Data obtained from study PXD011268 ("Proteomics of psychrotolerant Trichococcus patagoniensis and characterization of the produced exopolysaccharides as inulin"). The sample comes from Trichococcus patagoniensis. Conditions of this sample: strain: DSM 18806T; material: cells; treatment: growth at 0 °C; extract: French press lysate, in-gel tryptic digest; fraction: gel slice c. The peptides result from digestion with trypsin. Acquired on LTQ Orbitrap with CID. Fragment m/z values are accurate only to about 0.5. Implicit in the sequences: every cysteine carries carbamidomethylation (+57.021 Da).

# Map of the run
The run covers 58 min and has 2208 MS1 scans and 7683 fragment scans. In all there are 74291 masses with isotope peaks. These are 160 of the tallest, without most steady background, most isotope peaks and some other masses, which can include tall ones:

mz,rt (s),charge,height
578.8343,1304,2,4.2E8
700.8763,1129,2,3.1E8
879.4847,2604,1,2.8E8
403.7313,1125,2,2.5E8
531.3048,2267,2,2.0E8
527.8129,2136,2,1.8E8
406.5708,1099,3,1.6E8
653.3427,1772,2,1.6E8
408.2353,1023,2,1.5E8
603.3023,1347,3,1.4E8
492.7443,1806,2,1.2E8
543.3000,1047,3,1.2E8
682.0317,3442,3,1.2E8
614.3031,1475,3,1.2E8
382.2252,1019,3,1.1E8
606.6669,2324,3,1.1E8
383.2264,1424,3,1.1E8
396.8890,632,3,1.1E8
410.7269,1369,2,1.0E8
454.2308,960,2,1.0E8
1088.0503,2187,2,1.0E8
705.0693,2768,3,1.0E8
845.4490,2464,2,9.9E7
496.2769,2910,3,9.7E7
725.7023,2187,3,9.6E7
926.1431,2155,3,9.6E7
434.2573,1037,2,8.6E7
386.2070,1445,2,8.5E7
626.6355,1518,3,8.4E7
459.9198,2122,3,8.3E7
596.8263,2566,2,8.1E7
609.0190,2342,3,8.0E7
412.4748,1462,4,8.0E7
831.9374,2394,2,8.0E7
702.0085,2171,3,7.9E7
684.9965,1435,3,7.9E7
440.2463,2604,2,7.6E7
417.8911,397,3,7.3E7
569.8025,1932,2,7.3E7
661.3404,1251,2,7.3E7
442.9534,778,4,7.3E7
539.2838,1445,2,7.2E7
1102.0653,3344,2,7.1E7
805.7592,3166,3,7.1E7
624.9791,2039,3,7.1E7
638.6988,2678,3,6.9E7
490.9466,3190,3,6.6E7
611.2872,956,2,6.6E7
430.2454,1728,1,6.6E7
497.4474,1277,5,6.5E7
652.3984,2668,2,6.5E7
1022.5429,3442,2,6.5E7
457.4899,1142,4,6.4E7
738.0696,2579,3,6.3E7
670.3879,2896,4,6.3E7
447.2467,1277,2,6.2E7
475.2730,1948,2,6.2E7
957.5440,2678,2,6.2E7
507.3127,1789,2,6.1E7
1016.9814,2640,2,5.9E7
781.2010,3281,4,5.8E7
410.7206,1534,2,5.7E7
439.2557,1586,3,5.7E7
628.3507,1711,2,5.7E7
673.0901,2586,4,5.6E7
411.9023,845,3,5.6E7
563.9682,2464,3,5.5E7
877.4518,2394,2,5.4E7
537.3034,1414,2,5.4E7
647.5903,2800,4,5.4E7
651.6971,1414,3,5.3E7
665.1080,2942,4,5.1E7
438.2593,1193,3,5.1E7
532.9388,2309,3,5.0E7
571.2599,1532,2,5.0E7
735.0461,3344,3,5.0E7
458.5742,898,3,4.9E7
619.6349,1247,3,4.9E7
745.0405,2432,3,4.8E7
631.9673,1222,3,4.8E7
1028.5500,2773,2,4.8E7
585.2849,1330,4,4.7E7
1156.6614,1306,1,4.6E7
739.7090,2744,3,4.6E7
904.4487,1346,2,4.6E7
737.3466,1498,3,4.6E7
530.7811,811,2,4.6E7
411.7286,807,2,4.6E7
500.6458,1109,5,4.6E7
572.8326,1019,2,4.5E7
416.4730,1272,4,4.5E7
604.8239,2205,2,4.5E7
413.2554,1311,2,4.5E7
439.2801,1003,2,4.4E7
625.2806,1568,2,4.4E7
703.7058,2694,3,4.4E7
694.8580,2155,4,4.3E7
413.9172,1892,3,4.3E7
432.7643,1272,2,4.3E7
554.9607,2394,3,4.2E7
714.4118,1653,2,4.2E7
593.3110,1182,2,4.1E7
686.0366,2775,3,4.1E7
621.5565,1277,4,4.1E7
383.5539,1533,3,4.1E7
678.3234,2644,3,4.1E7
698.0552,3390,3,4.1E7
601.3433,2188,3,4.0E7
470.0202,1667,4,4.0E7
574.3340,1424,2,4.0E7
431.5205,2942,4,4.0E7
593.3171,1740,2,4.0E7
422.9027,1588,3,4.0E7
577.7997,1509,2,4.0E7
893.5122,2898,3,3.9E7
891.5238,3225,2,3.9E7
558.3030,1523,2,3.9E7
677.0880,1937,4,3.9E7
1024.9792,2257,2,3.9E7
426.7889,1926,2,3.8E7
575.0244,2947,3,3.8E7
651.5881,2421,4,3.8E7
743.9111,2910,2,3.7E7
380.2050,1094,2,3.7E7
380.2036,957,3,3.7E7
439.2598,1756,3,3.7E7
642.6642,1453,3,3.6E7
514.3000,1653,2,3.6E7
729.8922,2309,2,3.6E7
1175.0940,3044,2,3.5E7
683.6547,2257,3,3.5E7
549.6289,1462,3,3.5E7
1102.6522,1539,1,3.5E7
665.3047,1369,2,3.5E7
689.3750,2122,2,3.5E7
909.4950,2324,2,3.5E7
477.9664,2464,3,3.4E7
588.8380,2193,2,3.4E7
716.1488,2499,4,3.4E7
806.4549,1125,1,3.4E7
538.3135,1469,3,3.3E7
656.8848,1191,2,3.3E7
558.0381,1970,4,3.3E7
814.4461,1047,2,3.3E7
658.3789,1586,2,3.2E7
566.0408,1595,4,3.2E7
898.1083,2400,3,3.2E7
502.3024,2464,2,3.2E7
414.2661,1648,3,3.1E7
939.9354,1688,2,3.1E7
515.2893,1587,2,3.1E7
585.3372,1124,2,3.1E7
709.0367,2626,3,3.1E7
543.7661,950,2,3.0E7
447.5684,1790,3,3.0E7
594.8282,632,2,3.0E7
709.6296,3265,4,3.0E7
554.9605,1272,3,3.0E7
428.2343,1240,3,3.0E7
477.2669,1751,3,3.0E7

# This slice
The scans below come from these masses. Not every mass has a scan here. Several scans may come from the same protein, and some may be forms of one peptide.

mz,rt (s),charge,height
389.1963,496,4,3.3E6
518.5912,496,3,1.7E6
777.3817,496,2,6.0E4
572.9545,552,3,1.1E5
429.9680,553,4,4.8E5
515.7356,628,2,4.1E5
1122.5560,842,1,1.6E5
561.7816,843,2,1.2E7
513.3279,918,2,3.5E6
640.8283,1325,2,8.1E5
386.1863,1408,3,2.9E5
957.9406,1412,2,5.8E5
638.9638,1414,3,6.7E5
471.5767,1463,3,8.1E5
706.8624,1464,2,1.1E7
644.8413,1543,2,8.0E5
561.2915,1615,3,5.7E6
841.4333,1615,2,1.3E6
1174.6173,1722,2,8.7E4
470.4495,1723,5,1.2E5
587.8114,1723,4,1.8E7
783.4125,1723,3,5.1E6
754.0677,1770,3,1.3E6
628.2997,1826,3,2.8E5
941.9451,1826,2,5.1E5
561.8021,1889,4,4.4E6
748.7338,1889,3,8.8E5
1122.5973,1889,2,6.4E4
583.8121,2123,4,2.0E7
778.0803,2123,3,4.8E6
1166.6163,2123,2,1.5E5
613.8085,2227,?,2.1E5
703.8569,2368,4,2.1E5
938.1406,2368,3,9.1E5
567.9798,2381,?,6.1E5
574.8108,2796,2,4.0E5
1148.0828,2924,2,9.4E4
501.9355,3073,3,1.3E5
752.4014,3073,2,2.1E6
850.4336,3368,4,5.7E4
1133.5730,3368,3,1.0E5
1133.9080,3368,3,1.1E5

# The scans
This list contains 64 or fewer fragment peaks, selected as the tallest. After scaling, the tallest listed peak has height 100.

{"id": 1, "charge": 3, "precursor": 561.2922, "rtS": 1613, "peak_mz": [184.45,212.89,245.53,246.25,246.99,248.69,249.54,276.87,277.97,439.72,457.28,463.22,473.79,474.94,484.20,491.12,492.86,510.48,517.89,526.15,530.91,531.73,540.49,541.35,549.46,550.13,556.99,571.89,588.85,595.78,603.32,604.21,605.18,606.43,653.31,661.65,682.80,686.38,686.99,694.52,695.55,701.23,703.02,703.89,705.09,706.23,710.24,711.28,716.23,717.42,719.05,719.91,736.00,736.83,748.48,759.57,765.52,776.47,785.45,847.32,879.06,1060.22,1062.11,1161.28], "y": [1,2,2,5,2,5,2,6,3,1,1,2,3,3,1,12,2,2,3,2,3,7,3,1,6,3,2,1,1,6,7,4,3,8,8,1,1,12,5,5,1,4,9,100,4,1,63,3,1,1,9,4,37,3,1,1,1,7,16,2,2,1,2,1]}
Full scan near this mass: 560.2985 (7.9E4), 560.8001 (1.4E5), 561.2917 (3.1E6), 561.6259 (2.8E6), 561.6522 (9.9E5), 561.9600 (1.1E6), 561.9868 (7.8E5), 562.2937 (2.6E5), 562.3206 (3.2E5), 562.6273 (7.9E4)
Match: LYTDEDKTIEIDVK
Assignment confidence: 0.99
Could also be: none close
Peak annotations: 246.25 -> y2, 603.32 -> y5, 530.91 -> y9^2, 653.31 -> y11^2, 703.02 -> y12^2, 540.49 -> b9^2, 719.05 -> b12^2, 694.52 -> y12-18^2, 710.24 -> b12-18^2 or b12-17^2

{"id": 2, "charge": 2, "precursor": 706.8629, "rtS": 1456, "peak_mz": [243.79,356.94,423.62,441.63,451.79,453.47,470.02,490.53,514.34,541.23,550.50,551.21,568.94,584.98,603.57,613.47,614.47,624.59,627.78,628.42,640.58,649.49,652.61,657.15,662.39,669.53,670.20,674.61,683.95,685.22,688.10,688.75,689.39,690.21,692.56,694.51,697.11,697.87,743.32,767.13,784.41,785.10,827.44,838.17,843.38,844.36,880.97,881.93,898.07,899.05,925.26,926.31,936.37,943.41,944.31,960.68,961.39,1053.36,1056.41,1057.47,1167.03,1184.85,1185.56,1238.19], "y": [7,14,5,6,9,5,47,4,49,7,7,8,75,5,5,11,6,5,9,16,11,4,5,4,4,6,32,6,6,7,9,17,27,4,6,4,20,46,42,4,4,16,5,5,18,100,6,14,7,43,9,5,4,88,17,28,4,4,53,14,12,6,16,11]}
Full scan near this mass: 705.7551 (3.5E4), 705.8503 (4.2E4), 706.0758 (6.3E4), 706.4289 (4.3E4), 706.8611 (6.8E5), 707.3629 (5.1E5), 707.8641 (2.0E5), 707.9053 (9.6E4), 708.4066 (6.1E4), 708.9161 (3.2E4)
Match: DAGLLVTDNPGNAR
Assignment confidence: 0.99
Could also be: none close
Peak annotations: 514.34 -> y5, 628.42 -> y6, 743.32 -> y7, 844.36 -> y8, 943.41 -> y9, 1056.41 -> y10, 243.79 -> b3, 356.94 -> b4, 470.02 -> b5, 568.94 -> b6, 670.20 -> b7, 785.10 -> b8, 899.05 -> b9, 1053.36 -> b11, 1238.19 -> b13, 925.26 -> y9-18, 551.21 -> b6-18, 767.13 -> b8-18, 541.23 -> a6, 697.87 -> parent-18^2, 944.31 -> y9+i, 1057.47 -> y10+i

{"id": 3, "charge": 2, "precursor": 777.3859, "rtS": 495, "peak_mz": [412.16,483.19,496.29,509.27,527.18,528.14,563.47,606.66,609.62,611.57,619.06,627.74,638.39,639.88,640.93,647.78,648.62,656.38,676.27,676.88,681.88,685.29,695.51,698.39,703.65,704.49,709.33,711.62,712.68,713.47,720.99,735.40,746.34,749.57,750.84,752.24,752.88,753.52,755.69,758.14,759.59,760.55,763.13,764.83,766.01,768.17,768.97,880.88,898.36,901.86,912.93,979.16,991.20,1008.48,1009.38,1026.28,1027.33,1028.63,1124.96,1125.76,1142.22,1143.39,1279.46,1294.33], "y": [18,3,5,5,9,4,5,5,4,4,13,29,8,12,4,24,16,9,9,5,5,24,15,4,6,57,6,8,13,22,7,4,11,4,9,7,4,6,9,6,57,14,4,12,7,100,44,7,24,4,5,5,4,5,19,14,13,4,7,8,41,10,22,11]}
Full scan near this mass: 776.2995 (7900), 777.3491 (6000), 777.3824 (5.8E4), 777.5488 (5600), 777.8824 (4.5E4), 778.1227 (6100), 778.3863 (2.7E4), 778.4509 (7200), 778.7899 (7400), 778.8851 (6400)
Match: LADEVQNKEDHQK
Assignment confidence: 0.99
Could also be: none close
Peak annotations: 412.16 -> y3, 527.18 -> y4, 1026.28 -> y8, 627.74 -> y10^2, 685.29 -> y11^2, 528.14 -> b5, 1142.22 -> b10, 1279.46 -> b11, 704.49 -> b12^2, 676.27 -> y11-18^2, 752.24 -> b7-18, 656.38 -> y5 or b6, 898.36 -> y7 or b8, 1009.38 -> b9-18 or y8-17, 768.17 -> parent-18^2, 1143.39 -> b10+i

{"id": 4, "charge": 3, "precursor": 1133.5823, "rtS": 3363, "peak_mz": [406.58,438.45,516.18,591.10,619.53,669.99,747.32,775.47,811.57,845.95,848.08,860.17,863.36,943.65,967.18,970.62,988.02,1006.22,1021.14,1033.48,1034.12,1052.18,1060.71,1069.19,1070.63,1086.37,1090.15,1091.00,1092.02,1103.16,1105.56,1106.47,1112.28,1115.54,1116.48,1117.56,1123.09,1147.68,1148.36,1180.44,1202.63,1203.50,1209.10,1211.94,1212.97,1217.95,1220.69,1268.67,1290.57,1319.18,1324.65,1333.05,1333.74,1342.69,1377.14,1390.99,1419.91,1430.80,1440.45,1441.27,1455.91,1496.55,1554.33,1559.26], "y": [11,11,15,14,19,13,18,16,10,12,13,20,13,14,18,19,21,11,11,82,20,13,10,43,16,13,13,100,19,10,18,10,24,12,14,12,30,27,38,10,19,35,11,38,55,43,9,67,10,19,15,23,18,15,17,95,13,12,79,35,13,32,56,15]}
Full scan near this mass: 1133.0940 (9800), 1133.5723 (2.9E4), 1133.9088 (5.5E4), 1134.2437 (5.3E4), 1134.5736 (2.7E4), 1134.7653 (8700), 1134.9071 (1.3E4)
Match: YQDIVDELEIDPSVM[Oxidation]AIISKNYDELIQTK
Assignment confidence: 0.99
Could also be: none close
Peak annotations: 669.99 -> y11^2, 1033.48 -> y18^2, 1091.00 -> y19^2, 1147.68 -> y20^2, 1211.94 -> y21^2, 1268.67 -> y22^2, 1333.05 -> y23^2, 1390.99 -> y24^2, 1440.45 -> y25^2, 1496.55 -> y26^2, 1554.33 -> y27^2, 863.36 -> b7, 1430.80 -> b12, 1455.91 -> b25^2, 1105.56 -> b9 or y9-18

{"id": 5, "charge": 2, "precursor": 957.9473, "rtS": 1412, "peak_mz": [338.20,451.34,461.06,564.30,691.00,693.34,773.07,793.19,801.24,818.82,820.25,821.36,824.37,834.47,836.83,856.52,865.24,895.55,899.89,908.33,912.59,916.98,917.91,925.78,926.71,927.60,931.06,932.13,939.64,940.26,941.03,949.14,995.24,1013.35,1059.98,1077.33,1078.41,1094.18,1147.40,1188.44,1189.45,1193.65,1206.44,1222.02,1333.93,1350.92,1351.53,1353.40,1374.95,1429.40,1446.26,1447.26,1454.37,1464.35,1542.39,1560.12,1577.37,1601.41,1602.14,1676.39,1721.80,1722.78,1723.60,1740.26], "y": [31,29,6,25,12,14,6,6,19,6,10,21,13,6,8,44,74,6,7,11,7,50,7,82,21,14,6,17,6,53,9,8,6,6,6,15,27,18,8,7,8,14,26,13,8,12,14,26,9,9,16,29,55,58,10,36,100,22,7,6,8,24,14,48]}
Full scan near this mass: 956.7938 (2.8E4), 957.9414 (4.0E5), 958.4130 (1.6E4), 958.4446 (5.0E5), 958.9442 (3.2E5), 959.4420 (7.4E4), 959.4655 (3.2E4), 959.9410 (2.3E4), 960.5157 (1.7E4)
Match: ANQM[Oxidation]TM[Oxidation]QQEQELLYR
Assignment confidence: 0.99
Could also be: none close
Peak annotations: 338.20 -> y2, 564.30 -> y4, 693.34 -> y5, 821.36 -> y6, 1078.41 -> y8, 1206.44 -> y9, 1353.40 -> y10, 1454.37 -> y11, 1601.41 -> y12, 801.24 -> y12^2, 865.24 -> y13^2, 461.06 -> b4, 1094.18 -> b9, 1222.02 -> b10, 1351.53 -> b11, 1464.35 -> b12, 1577.37 -> b13, 1740.26 -> b14, 1188.44 -> y9-18, 1189.45 -> y9-17, 691.00 -> b6-18, 1446.26 -> b12-18, 1447.26 -> b12-17

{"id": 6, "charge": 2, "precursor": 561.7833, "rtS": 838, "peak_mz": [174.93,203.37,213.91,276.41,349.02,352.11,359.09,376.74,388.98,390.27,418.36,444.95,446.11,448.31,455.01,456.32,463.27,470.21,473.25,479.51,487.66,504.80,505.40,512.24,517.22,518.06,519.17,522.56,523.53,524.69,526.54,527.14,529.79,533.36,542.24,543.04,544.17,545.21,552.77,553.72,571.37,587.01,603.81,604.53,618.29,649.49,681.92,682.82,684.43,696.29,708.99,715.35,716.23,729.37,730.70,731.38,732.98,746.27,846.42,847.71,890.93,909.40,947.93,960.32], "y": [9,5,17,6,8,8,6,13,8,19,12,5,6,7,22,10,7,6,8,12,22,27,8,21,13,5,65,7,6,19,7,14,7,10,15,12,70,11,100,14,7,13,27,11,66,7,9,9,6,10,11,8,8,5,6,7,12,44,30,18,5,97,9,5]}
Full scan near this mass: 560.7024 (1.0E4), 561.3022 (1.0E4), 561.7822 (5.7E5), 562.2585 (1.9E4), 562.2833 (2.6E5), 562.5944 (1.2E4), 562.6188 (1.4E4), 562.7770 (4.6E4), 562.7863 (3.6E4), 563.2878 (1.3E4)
Match: VNYQVENTR
Assignment confidence: 0.99
Could also be: none close
Peak annotations: 174.93 -> y1, 390.27 -> y3, 519.17 -> y4, 618.29 -> y5, 746.27 -> y6, 909.40 -> y7, 512.24 -> y8^2, 213.91 -> b2, 729.37 -> y6-17, 359.09 -> b3-18, 715.35 -> b6-18, 349.02 -> a3, 552.77 -> parent-18^2

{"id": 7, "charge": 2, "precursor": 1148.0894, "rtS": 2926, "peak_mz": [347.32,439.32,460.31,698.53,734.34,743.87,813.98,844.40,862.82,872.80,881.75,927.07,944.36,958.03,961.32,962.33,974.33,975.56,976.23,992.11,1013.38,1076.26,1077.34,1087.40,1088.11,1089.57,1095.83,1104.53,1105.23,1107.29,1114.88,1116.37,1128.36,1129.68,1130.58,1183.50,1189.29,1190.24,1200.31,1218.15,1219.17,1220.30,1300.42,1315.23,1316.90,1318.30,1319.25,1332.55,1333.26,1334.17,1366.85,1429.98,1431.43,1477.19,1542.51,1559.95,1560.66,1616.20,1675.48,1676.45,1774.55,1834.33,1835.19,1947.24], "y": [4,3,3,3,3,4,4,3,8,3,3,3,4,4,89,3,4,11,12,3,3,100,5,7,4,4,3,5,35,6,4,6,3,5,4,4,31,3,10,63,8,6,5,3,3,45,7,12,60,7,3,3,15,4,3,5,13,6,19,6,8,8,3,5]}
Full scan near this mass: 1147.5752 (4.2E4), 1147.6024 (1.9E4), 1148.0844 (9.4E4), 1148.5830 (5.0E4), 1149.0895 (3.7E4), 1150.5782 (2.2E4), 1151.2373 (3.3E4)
Match: YQDIVDELEIDPSVM[Oxidation]AIISK selected as M+1
Assignment confidence: 0.99
Could also be: none close
Peak annotations: 961.32 -> y9, 1076.26 -> y10, 1189.29 -> y11, 1318.30 -> y12, 1431.43 -> y13, 1560.66 -> y14, 1675.48 -> y15, 1774.55 -> y16, 976.23 -> b8, 1105.23 -> b9, 1218.15 -> b10, 1333.26 -> b11, 1300.42 -> y12-18, 1542.51 -> y14-18, 958.03 -> b8-18, 1088.11 -> b9-17, 1200.31 -> b10-18, 1315.23 -> b11-18, 962.33 -> y9+i, 1077.34 -> y10+i, 1219.17 -> b10+i, 1319.25 -> y12+i, 1334.17 -> b11+i, 1676.45 -> y15+i

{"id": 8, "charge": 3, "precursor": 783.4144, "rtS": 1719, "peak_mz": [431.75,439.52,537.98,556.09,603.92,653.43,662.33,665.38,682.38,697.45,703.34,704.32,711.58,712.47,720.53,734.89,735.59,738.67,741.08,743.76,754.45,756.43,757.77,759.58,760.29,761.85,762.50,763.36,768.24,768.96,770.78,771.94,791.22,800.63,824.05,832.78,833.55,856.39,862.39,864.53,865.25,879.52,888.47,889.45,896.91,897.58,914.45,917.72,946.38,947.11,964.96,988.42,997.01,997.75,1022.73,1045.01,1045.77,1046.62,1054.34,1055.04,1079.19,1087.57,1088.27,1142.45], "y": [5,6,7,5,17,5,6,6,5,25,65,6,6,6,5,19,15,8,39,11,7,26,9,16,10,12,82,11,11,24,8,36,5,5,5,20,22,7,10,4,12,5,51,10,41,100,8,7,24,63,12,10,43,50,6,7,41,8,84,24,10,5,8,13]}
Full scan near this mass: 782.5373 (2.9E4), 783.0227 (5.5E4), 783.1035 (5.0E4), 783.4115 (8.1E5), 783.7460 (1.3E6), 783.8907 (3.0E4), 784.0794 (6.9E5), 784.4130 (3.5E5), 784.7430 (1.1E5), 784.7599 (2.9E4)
Match: AGINTVQELTDKSEAEM[Oxidation]IKVR
Assignment confidence: 0.99
Could also be: none close
Peak annotations: 662.33 -> y5, 862.39 -> y7, 431.75 -> y7^2, 603.92 -> y10^2, 768.24 -> y13^2, 832.78 -> y14^2, 896.91 -> y15^2, 946.38 -> y16^2, 997.01 -> y17^2, 1054.34 -> y18^2, 703.34 -> y18^3, 741.08 -> y19^3, 1142.45 -> b11, 743.76 -> b14^2, 917.72 -> b17^2, 1087.57 -> b20^2, 964.96 -> b18-18^2, 734.89 -> b14-18^2 or y19-18^3

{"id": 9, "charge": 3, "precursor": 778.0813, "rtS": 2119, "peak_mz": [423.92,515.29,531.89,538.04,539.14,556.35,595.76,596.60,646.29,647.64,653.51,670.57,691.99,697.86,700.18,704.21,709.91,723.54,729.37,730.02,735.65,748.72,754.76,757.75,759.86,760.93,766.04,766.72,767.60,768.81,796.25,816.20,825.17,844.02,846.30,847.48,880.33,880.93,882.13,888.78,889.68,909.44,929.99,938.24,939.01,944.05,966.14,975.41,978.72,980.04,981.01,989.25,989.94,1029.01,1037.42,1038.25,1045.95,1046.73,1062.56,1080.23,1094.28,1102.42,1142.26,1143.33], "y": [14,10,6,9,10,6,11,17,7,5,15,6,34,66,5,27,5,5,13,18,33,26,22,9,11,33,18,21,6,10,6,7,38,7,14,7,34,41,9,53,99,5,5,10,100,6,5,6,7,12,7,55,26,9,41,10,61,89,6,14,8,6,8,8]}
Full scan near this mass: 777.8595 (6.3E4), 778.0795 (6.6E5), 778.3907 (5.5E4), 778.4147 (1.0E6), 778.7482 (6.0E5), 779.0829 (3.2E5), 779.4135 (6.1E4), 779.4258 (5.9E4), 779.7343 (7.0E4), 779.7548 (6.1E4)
Compared with scan 8, the neutral mass is about 16.00 Da lighter. Shifted by that mass, divided by the ion's charge: scan 8's y5 to 646.29, y7 to 846.30, y7^2 to 423.92, y10^2 to 595.76, y14^2 to 825.17.
Match: AGINTVQELTDKSEAEMIKVR
Assignment confidence: 0.99
Could also be: none close
Peak annotations: 515.29 -> y4, 646.29 -> y5, 846.30 -> y7, 423.92 -> y7^2, 975.41 -> y8, 1062.56 -> y9, 531.89 -> y9^2, 595.76 -> y10^2, 653.51 -> y11^2, 704.21 -> y12^2, 825.17 -> y14^2, 888.78 -> y15^2, 989.25 -> y17^2, 1045.95 -> y18^2, 697.86 -> y18^3, 735.65 -> y19^3, 754.76 -> y20^3, 556.35 -> b6, 844.02 -> b16^2, 966.14 -> b18^2, 980.04 -> y17-18^2, 847.48 -> y7+i

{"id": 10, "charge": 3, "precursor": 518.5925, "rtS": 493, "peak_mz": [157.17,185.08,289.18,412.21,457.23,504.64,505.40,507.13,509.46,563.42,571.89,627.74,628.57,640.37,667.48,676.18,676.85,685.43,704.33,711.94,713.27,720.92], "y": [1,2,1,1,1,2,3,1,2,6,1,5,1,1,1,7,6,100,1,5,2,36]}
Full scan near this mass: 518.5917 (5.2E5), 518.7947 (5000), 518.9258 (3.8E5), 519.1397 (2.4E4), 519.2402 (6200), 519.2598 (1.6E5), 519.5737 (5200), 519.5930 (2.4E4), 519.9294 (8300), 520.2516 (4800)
Match: LADEVQNKEDHQK
Assignment confidence: 0.99
Could also be: none close
Peak annotations: 627.74 -> y10^2, 685.43 -> y11^2, 720.92 -> y12^2, 676.18 -> y11-18^2, 711.94 -> y12-18^2

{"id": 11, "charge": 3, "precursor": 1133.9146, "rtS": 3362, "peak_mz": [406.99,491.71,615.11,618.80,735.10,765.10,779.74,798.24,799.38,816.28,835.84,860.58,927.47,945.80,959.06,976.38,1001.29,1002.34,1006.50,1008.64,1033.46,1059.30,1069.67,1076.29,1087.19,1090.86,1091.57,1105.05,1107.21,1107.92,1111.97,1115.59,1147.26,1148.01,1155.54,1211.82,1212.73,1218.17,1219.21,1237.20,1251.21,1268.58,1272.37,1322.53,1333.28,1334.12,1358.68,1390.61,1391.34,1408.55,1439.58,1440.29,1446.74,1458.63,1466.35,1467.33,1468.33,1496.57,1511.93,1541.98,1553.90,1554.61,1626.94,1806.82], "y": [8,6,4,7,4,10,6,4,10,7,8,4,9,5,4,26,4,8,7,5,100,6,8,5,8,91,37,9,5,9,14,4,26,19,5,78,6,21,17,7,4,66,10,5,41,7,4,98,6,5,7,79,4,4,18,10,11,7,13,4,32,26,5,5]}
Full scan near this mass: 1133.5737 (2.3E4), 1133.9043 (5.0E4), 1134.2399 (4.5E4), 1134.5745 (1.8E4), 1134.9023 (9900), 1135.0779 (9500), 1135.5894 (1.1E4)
Match: YQDIVDELEIDPSVM[Oxidation]AIISKNYDELIQTK selected as M+1
Assignment confidence: 0.90
Could also be: none close
Peak annotations: 1251.21 -> y10, 1033.46 -> y18^2, 1090.86 -> y19^2, 1147.26 -> y20^2, 765.10 -> y20^3, 1211.82 -> y21^2, 1268.58 -> y22^2, 1390.61 -> y24^2, 927.47 -> y24^3, 1440.29 -> y25^2, 1496.57 -> y26^2, 1553.90 -> y27^2, 406.99 -> b3, 1105.05 -> b9, 1218.17 -> b10, 1511.93 -> b26^2, 959.06 -> b8-17, 1087.19 -> b9-18, 1333.28 -> b11 or y23^2, 1219.21 -> b10+i

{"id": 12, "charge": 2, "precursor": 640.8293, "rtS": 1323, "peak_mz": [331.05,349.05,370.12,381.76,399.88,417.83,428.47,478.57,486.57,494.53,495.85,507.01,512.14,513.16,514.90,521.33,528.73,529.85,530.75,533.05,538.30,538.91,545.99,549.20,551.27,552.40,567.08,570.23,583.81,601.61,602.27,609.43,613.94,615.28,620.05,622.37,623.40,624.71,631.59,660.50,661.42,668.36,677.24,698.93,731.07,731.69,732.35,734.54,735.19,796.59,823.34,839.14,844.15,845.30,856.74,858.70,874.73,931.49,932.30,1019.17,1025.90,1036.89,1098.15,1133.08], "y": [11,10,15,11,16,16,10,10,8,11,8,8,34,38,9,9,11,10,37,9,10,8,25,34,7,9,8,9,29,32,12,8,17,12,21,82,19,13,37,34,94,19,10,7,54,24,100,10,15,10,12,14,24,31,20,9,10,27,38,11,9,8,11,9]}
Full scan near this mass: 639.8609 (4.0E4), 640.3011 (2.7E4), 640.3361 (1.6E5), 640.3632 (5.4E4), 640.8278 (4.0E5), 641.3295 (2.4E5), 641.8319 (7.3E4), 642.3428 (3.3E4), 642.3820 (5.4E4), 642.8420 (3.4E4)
Match: FGGSSLAN[Deamidated]GTQLK
Assignment confidence: 0.98
Could also be: none close
Peak annotations: 545.99 -> y5, 661.42 -> y6, 732.35 -> y7, 845.30 -> y8, 932.30 -> y9, 538.91 -> y11^2, 349.05 -> b4, 549.20 -> b6, 620.05 -> b7, 735.19 -> b8, 370.12 -> y3-18, 602.27 -> b7-18, 331.05 -> b4-18 or y6^2, 631.59 -> parent-18^2

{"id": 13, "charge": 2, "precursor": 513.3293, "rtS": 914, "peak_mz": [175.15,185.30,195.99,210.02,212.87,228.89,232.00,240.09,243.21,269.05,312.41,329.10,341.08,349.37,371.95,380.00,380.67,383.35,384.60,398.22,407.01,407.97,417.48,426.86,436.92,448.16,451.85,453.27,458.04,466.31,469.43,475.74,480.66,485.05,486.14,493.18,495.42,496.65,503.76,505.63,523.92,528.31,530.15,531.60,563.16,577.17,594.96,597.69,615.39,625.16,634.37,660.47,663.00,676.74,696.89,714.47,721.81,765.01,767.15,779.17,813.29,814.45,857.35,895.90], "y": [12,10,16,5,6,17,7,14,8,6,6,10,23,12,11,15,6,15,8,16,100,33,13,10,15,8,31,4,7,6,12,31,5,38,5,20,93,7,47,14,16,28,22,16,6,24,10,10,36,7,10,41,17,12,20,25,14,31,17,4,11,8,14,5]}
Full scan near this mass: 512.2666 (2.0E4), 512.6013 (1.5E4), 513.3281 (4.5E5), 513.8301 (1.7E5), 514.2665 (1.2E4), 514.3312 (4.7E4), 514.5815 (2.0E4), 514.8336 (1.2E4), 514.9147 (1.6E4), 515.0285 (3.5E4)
Match: IVVVSAPGKR
Assignment confidence: 0.95
Could also be: none close
Peak annotations: 175.15 -> y1, 528.31 -> y5, 615.39 -> y6, 714.47 -> y7, 312.41 -> b3, 185.30 -> a2, 383.35 -> a4

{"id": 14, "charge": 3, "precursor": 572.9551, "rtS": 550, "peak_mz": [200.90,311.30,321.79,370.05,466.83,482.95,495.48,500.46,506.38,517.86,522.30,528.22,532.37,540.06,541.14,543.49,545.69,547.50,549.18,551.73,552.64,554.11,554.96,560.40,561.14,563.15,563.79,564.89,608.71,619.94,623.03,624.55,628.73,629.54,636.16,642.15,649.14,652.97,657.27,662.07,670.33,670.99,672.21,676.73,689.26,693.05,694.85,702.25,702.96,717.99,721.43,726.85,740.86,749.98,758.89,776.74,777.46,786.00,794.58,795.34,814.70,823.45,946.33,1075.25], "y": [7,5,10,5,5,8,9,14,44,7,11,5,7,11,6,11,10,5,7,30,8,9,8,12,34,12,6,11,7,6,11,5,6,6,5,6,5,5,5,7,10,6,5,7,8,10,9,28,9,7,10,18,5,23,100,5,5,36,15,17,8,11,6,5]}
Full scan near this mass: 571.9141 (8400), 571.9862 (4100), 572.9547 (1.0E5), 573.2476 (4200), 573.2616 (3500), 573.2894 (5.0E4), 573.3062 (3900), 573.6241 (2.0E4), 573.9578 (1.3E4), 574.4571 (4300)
Match: AEIM[Oxidation]VEKEETHKEK
Assignment confidence: 0.99
Could also be: none close
Peak annotations: 321.79 -> y5^2, 702.25 -> y11^2, 758.89 -> y12^2, 506.38 -> y12^3, 823.45 -> y13^2, 560.40 -> b5, 689.26 -> b6, 946.33 -> b8, 657.27 -> b11^2, 721.43 -> b12^2, 786.00 -> b13^2, 749.98 -> y12-18^2

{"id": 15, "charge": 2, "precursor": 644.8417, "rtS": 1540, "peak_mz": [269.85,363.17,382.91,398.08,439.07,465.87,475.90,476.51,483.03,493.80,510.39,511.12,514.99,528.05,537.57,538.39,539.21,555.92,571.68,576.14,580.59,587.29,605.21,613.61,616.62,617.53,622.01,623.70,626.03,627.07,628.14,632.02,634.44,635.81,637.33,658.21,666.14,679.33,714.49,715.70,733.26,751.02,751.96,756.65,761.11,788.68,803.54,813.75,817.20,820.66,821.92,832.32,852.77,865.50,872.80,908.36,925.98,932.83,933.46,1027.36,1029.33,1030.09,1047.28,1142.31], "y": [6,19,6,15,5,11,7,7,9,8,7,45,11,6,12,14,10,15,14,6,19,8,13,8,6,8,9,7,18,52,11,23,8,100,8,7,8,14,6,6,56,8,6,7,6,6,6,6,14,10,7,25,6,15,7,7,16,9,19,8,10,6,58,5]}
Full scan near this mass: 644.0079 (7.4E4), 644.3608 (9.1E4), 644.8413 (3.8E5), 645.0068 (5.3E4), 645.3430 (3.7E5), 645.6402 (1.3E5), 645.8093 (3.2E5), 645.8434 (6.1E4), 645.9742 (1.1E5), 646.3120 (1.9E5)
Match: AGINTVQELTDK
Assignment confidence: 0.99
Could also be: none close
Peak annotations: 363.17 -> y3, 605.21 -> y5, 733.26 -> y6, 832.32 -> y7, 933.46 -> y8, 1047.28 -> y9, 1027.36 -> b10, 587.29 -> y5-18, 1029.33 -> y9-18, 439.07 -> b5-18, 666.14 -> b7-18, 908.36 -> b9-18, 635.81 -> parent-18^2

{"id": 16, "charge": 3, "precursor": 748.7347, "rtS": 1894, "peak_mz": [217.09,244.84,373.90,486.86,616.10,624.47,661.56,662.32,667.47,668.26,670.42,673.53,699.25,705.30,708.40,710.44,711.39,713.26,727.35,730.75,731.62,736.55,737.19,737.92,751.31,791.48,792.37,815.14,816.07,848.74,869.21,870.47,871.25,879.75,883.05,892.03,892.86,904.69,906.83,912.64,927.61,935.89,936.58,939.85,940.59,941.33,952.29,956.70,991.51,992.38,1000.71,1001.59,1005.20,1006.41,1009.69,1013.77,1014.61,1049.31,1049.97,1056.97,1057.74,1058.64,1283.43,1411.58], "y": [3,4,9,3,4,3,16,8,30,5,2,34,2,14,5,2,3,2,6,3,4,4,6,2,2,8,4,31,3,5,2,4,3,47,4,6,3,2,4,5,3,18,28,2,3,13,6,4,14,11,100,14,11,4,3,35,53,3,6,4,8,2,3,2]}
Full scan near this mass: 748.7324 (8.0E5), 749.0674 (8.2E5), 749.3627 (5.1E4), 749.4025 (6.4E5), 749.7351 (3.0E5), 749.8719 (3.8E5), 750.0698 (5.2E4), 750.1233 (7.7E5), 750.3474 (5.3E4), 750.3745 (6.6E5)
Match: MIEIEKPRIETIEISEDAK
Assignment confidence: 0.99
Could also be: none close
Peak annotations: 815.14 -> y14^2, 879.75 -> y15^2, 935.89 -> y16^2, 1000.71 -> y17^2, 667.47 -> y17^3, 1056.97 -> y18^2, 705.30 -> y18^3, 244.84 -> b2, 373.90 -> b3, 616.10 -> b5, 892.03 -> b15^2, 1013.77 -> b17^2, 991.51 -> y17-18^2, 217.09 -> a2, 791.48 -> y7 or b13^2, 1005.20 -> y9 or b17-18^2

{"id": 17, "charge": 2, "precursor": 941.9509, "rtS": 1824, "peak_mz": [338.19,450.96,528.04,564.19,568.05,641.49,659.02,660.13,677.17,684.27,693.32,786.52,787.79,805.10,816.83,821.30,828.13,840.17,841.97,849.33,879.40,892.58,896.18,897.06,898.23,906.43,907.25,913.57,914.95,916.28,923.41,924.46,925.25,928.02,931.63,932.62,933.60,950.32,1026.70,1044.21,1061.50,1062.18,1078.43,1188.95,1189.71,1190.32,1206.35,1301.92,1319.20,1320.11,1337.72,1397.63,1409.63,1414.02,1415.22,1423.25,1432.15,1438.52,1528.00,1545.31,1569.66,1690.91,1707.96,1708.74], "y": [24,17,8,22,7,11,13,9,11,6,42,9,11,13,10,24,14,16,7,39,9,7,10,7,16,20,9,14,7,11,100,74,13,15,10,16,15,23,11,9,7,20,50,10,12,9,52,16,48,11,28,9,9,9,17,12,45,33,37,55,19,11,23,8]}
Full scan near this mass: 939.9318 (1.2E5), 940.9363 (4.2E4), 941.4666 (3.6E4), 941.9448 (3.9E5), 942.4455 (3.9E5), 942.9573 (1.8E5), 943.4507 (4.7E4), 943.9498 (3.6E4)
Against scan 5, the neutral mass is about 31.99 Da lighter. Recurring here: that scan's y2, y4, y5, y6, y8 and y9. Moved by the same mass: that scan's b9 to 1062.18, b10 to 1190.32, b11 to 1319.20, b13 to 1545.31, y12 to 1569.66.
Match: ANQMTMQQEQELLYR
Assignment confidence: 0.99
Could also be: none close
Peak annotations: 338.19 -> y2, 450.96 -> y3, 564.19 -> y4, 693.32 -> y5, 821.30 -> y6, 950.32 -> y7, 1078.43 -> y8, 1206.35 -> y9, 1337.72 -> y10, 1438.52 -> y11, 1569.66 -> y12, 849.33 -> y13^2, 906.43 -> y14^2, 677.17 -> b6, 805.10 -> b7, 1062.18 -> b9, 1190.32 -> b10, 1319.20 -> b11, 1545.31 -> b13, 1061.50 -> y8-17, 528.04 -> b5-18, 659.02 -> b6-18, 916.28 -> b8-17, 1044.21 -> b9-18, 932.62 -> parent-18^2, 1320.11 -> b11+i

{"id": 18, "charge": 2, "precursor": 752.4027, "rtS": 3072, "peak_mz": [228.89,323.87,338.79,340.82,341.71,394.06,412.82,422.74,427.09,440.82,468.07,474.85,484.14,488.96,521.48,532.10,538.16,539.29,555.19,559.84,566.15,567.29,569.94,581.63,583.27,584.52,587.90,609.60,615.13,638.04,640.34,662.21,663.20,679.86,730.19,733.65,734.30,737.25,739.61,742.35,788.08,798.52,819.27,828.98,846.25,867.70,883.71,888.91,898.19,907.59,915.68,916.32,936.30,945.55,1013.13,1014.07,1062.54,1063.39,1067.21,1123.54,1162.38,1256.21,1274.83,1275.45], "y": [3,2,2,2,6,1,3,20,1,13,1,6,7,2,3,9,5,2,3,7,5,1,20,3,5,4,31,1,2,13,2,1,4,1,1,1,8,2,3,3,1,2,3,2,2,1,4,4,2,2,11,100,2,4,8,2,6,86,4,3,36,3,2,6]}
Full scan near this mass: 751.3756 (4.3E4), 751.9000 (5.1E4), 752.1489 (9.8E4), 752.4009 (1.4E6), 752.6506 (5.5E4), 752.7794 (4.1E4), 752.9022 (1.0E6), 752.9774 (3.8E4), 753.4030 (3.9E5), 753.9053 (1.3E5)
Match: EVIVFPGFFGYTK
Assignment confidence: 0.99
Could also be: none close
Peak annotations: 468.07 -> y4, 615.13 -> y5, 819.27 -> y7, 916.32 -> y8, 1063.39 -> y9, 532.10 -> y9^2, 1162.38 -> y10, 581.63 -> y10^2, 1275.45 -> y11, 638.04 -> y11^2, 228.89 -> b2, 440.82 -> b4, 587.90 -> b5, 742.35 -> b7, 898.19 -> y8-18, 323.87 -> b3-18, 569.94 -> b5-18

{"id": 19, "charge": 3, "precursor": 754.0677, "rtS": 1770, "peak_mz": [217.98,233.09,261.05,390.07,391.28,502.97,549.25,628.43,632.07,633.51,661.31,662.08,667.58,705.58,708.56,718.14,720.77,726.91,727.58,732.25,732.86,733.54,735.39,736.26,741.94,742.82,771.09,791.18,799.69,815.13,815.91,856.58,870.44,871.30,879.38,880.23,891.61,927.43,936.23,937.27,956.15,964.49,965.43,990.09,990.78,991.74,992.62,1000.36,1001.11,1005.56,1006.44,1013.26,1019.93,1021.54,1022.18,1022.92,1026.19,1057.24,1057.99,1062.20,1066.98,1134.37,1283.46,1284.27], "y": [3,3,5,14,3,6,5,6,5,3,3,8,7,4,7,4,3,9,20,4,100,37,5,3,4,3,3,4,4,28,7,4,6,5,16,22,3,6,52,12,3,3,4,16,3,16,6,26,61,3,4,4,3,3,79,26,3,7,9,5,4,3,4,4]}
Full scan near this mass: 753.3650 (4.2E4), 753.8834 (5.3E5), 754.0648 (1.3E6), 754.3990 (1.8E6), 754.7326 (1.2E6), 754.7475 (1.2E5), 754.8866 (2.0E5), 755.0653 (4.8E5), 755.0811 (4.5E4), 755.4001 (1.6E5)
Compared with scan 16, this peptide measures about 16.00 Da heavier. Recurring here: scan 16's y14^2, y15^2, y16^2, y17^2 and y18^2. Moved by the same mass, divided by the ion's charge: that scan's b2 to 261.05, b3 to 390.07, b17^2 to 1022.18.
Match: M[Oxidation]IEIEKPRIETIEISEDAK
Assignment confidence: 0.99
Could also be: none close
Peak annotations: 549.25 -> y5, 1005.56 -> y9, 815.13 -> y14^2, 879.38 -> y15^2, 936.23 -> y16^2, 1000.36 -> y17^2, 1057.24 -> y18^2, 261.05 -> b2, 390.07 -> b3, 628.43 -> b10^2, 735.39 -> b12^2, 856.58 -> b14^2, 964.49 -> b16^2, 1022.18 -> b17^2, 1057.99 -> b18^2, 991.74 -> y17-18^2, 233.09 -> a2

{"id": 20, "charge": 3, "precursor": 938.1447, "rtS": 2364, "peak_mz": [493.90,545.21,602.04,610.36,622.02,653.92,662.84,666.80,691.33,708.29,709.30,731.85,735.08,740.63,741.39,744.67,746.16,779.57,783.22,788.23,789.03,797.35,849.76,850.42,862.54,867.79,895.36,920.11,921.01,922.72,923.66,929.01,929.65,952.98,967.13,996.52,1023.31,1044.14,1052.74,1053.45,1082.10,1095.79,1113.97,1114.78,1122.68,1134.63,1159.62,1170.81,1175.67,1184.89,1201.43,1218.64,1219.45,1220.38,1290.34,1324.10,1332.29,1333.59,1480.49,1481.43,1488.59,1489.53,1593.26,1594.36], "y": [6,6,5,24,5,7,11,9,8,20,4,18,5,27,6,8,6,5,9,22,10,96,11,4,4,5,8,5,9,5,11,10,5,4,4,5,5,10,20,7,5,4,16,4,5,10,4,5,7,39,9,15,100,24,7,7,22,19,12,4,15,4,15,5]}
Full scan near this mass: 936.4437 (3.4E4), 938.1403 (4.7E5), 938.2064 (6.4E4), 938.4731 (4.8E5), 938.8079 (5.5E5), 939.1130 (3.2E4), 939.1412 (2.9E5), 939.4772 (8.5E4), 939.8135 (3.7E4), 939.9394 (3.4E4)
Match: SEYNKTEDM[Oxidation]PIGVLPVDSIYTPISK
Assignment confidence: 0.99
Could also be: none close
Peak annotations: 545.21 -> y5, 708.29 -> y6, 1023.31 -> y9, 1219.45 -> y11, 610.36 -> y11^2, 1332.29 -> y12, 666.80 -> y12^2, 1488.59 -> y14, 744.67 -> y14^2, 849.76 -> y16^2, 923.66 -> y17^2, 1095.79 -> y20^2, 493.90 -> b4, 622.02 -> b5, 967.13 -> b8, 662.84 -> b11^2, 691.33 -> b12^2, 1480.49 -> b13, 740.63 -> b13^2, 797.35 -> b14^2, 895.36 -> b16^2, 952.98 -> b17^2, 996.52 -> b18^2, 1052.74 -> b19^2, 1134.63 -> b20^2, 1184.89 -> b21^2, 1333.59 -> b24^2, 1201.43 -> y11-18, 731.85 -> b13-18^2, 788.23 -> b14-18^2, 1044.14 -> b19-18^2 or b19-17^2, 709.30 -> y6+i, 1220.38 -> y11+i, 1481.43 -> b13+i, 1489.53 -> y14+i

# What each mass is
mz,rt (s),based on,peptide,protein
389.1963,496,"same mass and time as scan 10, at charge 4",LADEVQNKEDHQK,Aspartokinase (A0A2T5IN30)
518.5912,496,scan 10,LADEVQNKEDHQK,Aspartokinase (A0A2T5IN30)
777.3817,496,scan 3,LADEVQNKEDHQK,Aspartokinase (A0A2T5IN30)
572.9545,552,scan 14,AEIM[Oxidation]VEKEETHKEK,rpoA
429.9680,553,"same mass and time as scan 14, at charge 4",AEIM[Oxidation]VEKEETHKEK,rpoA
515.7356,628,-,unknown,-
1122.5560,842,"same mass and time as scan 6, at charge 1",VNYQVENTR,rpoA
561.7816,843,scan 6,VNYQVENTR,rpoA
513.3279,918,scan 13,IVVVSAPGKR,Aspartokinase (A0A2T5IN30)
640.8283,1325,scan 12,FGGSSLAN[Deamidated]GTQLK,Aspartokinase (A0A2T5IN30)
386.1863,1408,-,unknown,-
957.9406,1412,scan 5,ANQM[Oxidation]TM[Oxidation]QQEQELLYR,Aspartokinase (A0A2T5IN30)
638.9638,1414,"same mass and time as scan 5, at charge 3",ANQM[Oxidation]TM[Oxidation]QQEQELLYR,Aspartokinase (A0A2T5IN30)
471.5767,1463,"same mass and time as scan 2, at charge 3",DAGLLVTDNPGNAR,Aspartokinase (A0A2T5IN30)
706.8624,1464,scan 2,DAGLLVTDNPGNAR,Aspartokinase (A0A2T5IN30)
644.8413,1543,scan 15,AGINTVQELTDK,rpoA
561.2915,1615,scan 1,LYTDEDKTIEIDVK,rpoA
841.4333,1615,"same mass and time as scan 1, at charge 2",LYTDEDKTIEIDVK,rpoA
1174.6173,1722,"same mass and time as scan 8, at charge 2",AGINTVQELTDKSEAEM[Oxidation]IKVR,rpoA
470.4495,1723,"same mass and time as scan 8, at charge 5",AGINTVQELTDKSEAEM[Oxidation]IKVR,rpoA
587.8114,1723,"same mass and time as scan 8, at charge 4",AGINTVQELTDKSEAEM[Oxidation]IKVR,rpoA
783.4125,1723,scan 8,AGINTVQELTDKSEAEM[Oxidation]IKVR,rpoA
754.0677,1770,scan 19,M[Oxidation]IEIEKPRIETIEISEDAK,rpoA
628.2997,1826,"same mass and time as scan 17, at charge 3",ANQMTMQQEQELLYR,Aspartokinase (A0A2T5IN30)
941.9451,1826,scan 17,ANQMTMQQEQELLYR,Aspartokinase (A0A2T5IN30)
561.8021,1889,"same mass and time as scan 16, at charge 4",MIEIEKPRIETIEISEDAK,rpoA
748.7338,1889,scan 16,MIEIEKPRIETIEISEDAK,rpoA
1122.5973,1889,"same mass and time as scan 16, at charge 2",MIEIEKPRIETIEISEDAK,rpoA
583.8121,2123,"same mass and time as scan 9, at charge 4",AGINTVQELTDKSEAEMIKVR,rpoA
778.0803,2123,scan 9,AGINTVQELTDKSEAEMIKVR,rpoA
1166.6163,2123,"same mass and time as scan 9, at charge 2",AGINTVQELTDKSEAEMIKVR,rpoA
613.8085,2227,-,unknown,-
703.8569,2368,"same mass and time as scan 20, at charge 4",SEYNKTEDM[Oxidation]PIGVLPVDSIYTPISK,rpoA
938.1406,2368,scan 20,SEYNKTEDM[Oxidation]PIGVLPVDSIYTPISK,rpoA
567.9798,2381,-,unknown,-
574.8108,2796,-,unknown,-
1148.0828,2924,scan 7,YQDIVDELEIDPSVM[Oxidation]AIISK selected as M+1,Aspartokinase (A0A2T5IN30)
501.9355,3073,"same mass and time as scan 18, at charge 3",EVIVFPGFFGYTK,Aspartokinase (A0A2T5IN30)
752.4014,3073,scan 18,EVIVFPGFFGYTK,Aspartokinase (A0A2T5IN30)
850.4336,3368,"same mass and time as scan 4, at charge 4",YQDIVDELEIDPSVM[Oxidation]AIISKNYDELIQTK,Aspartokinase (A0A2T5IN30)
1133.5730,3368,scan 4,YQDIVDELEIDPSVM[Oxidation]AIISKNYDELIQTK,Aspartokinase (A0A2T5IN30)
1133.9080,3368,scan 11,YQDIVDELEIDPSVM[Oxidation]AIISKNYDELIQTK selected as M+1,Aspartokinase (A0A2T5IN30)

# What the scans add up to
- Scans 1, 6, 8, 9, 14, 15, 16, 19 and 20: 7 peptides of DNA-directed RNA polymerase subunit alpha (rpoA, A0A2T5IP77). These scans cover residues 1-19, 89-102, 151-184, 234-247 and 269-289 of its 314 residues.
- Scans 2, 3, 4, 5, 7, 10, 11, 12, 13, 17 and 18: 8 peptides of Aspartokinase (C8U37_105124, A0A2T5IN30). These scans cover residues 6-18, 32-41, 55-67, 76-104, 145-158, 175-187 and 354-368 of its 453 residues.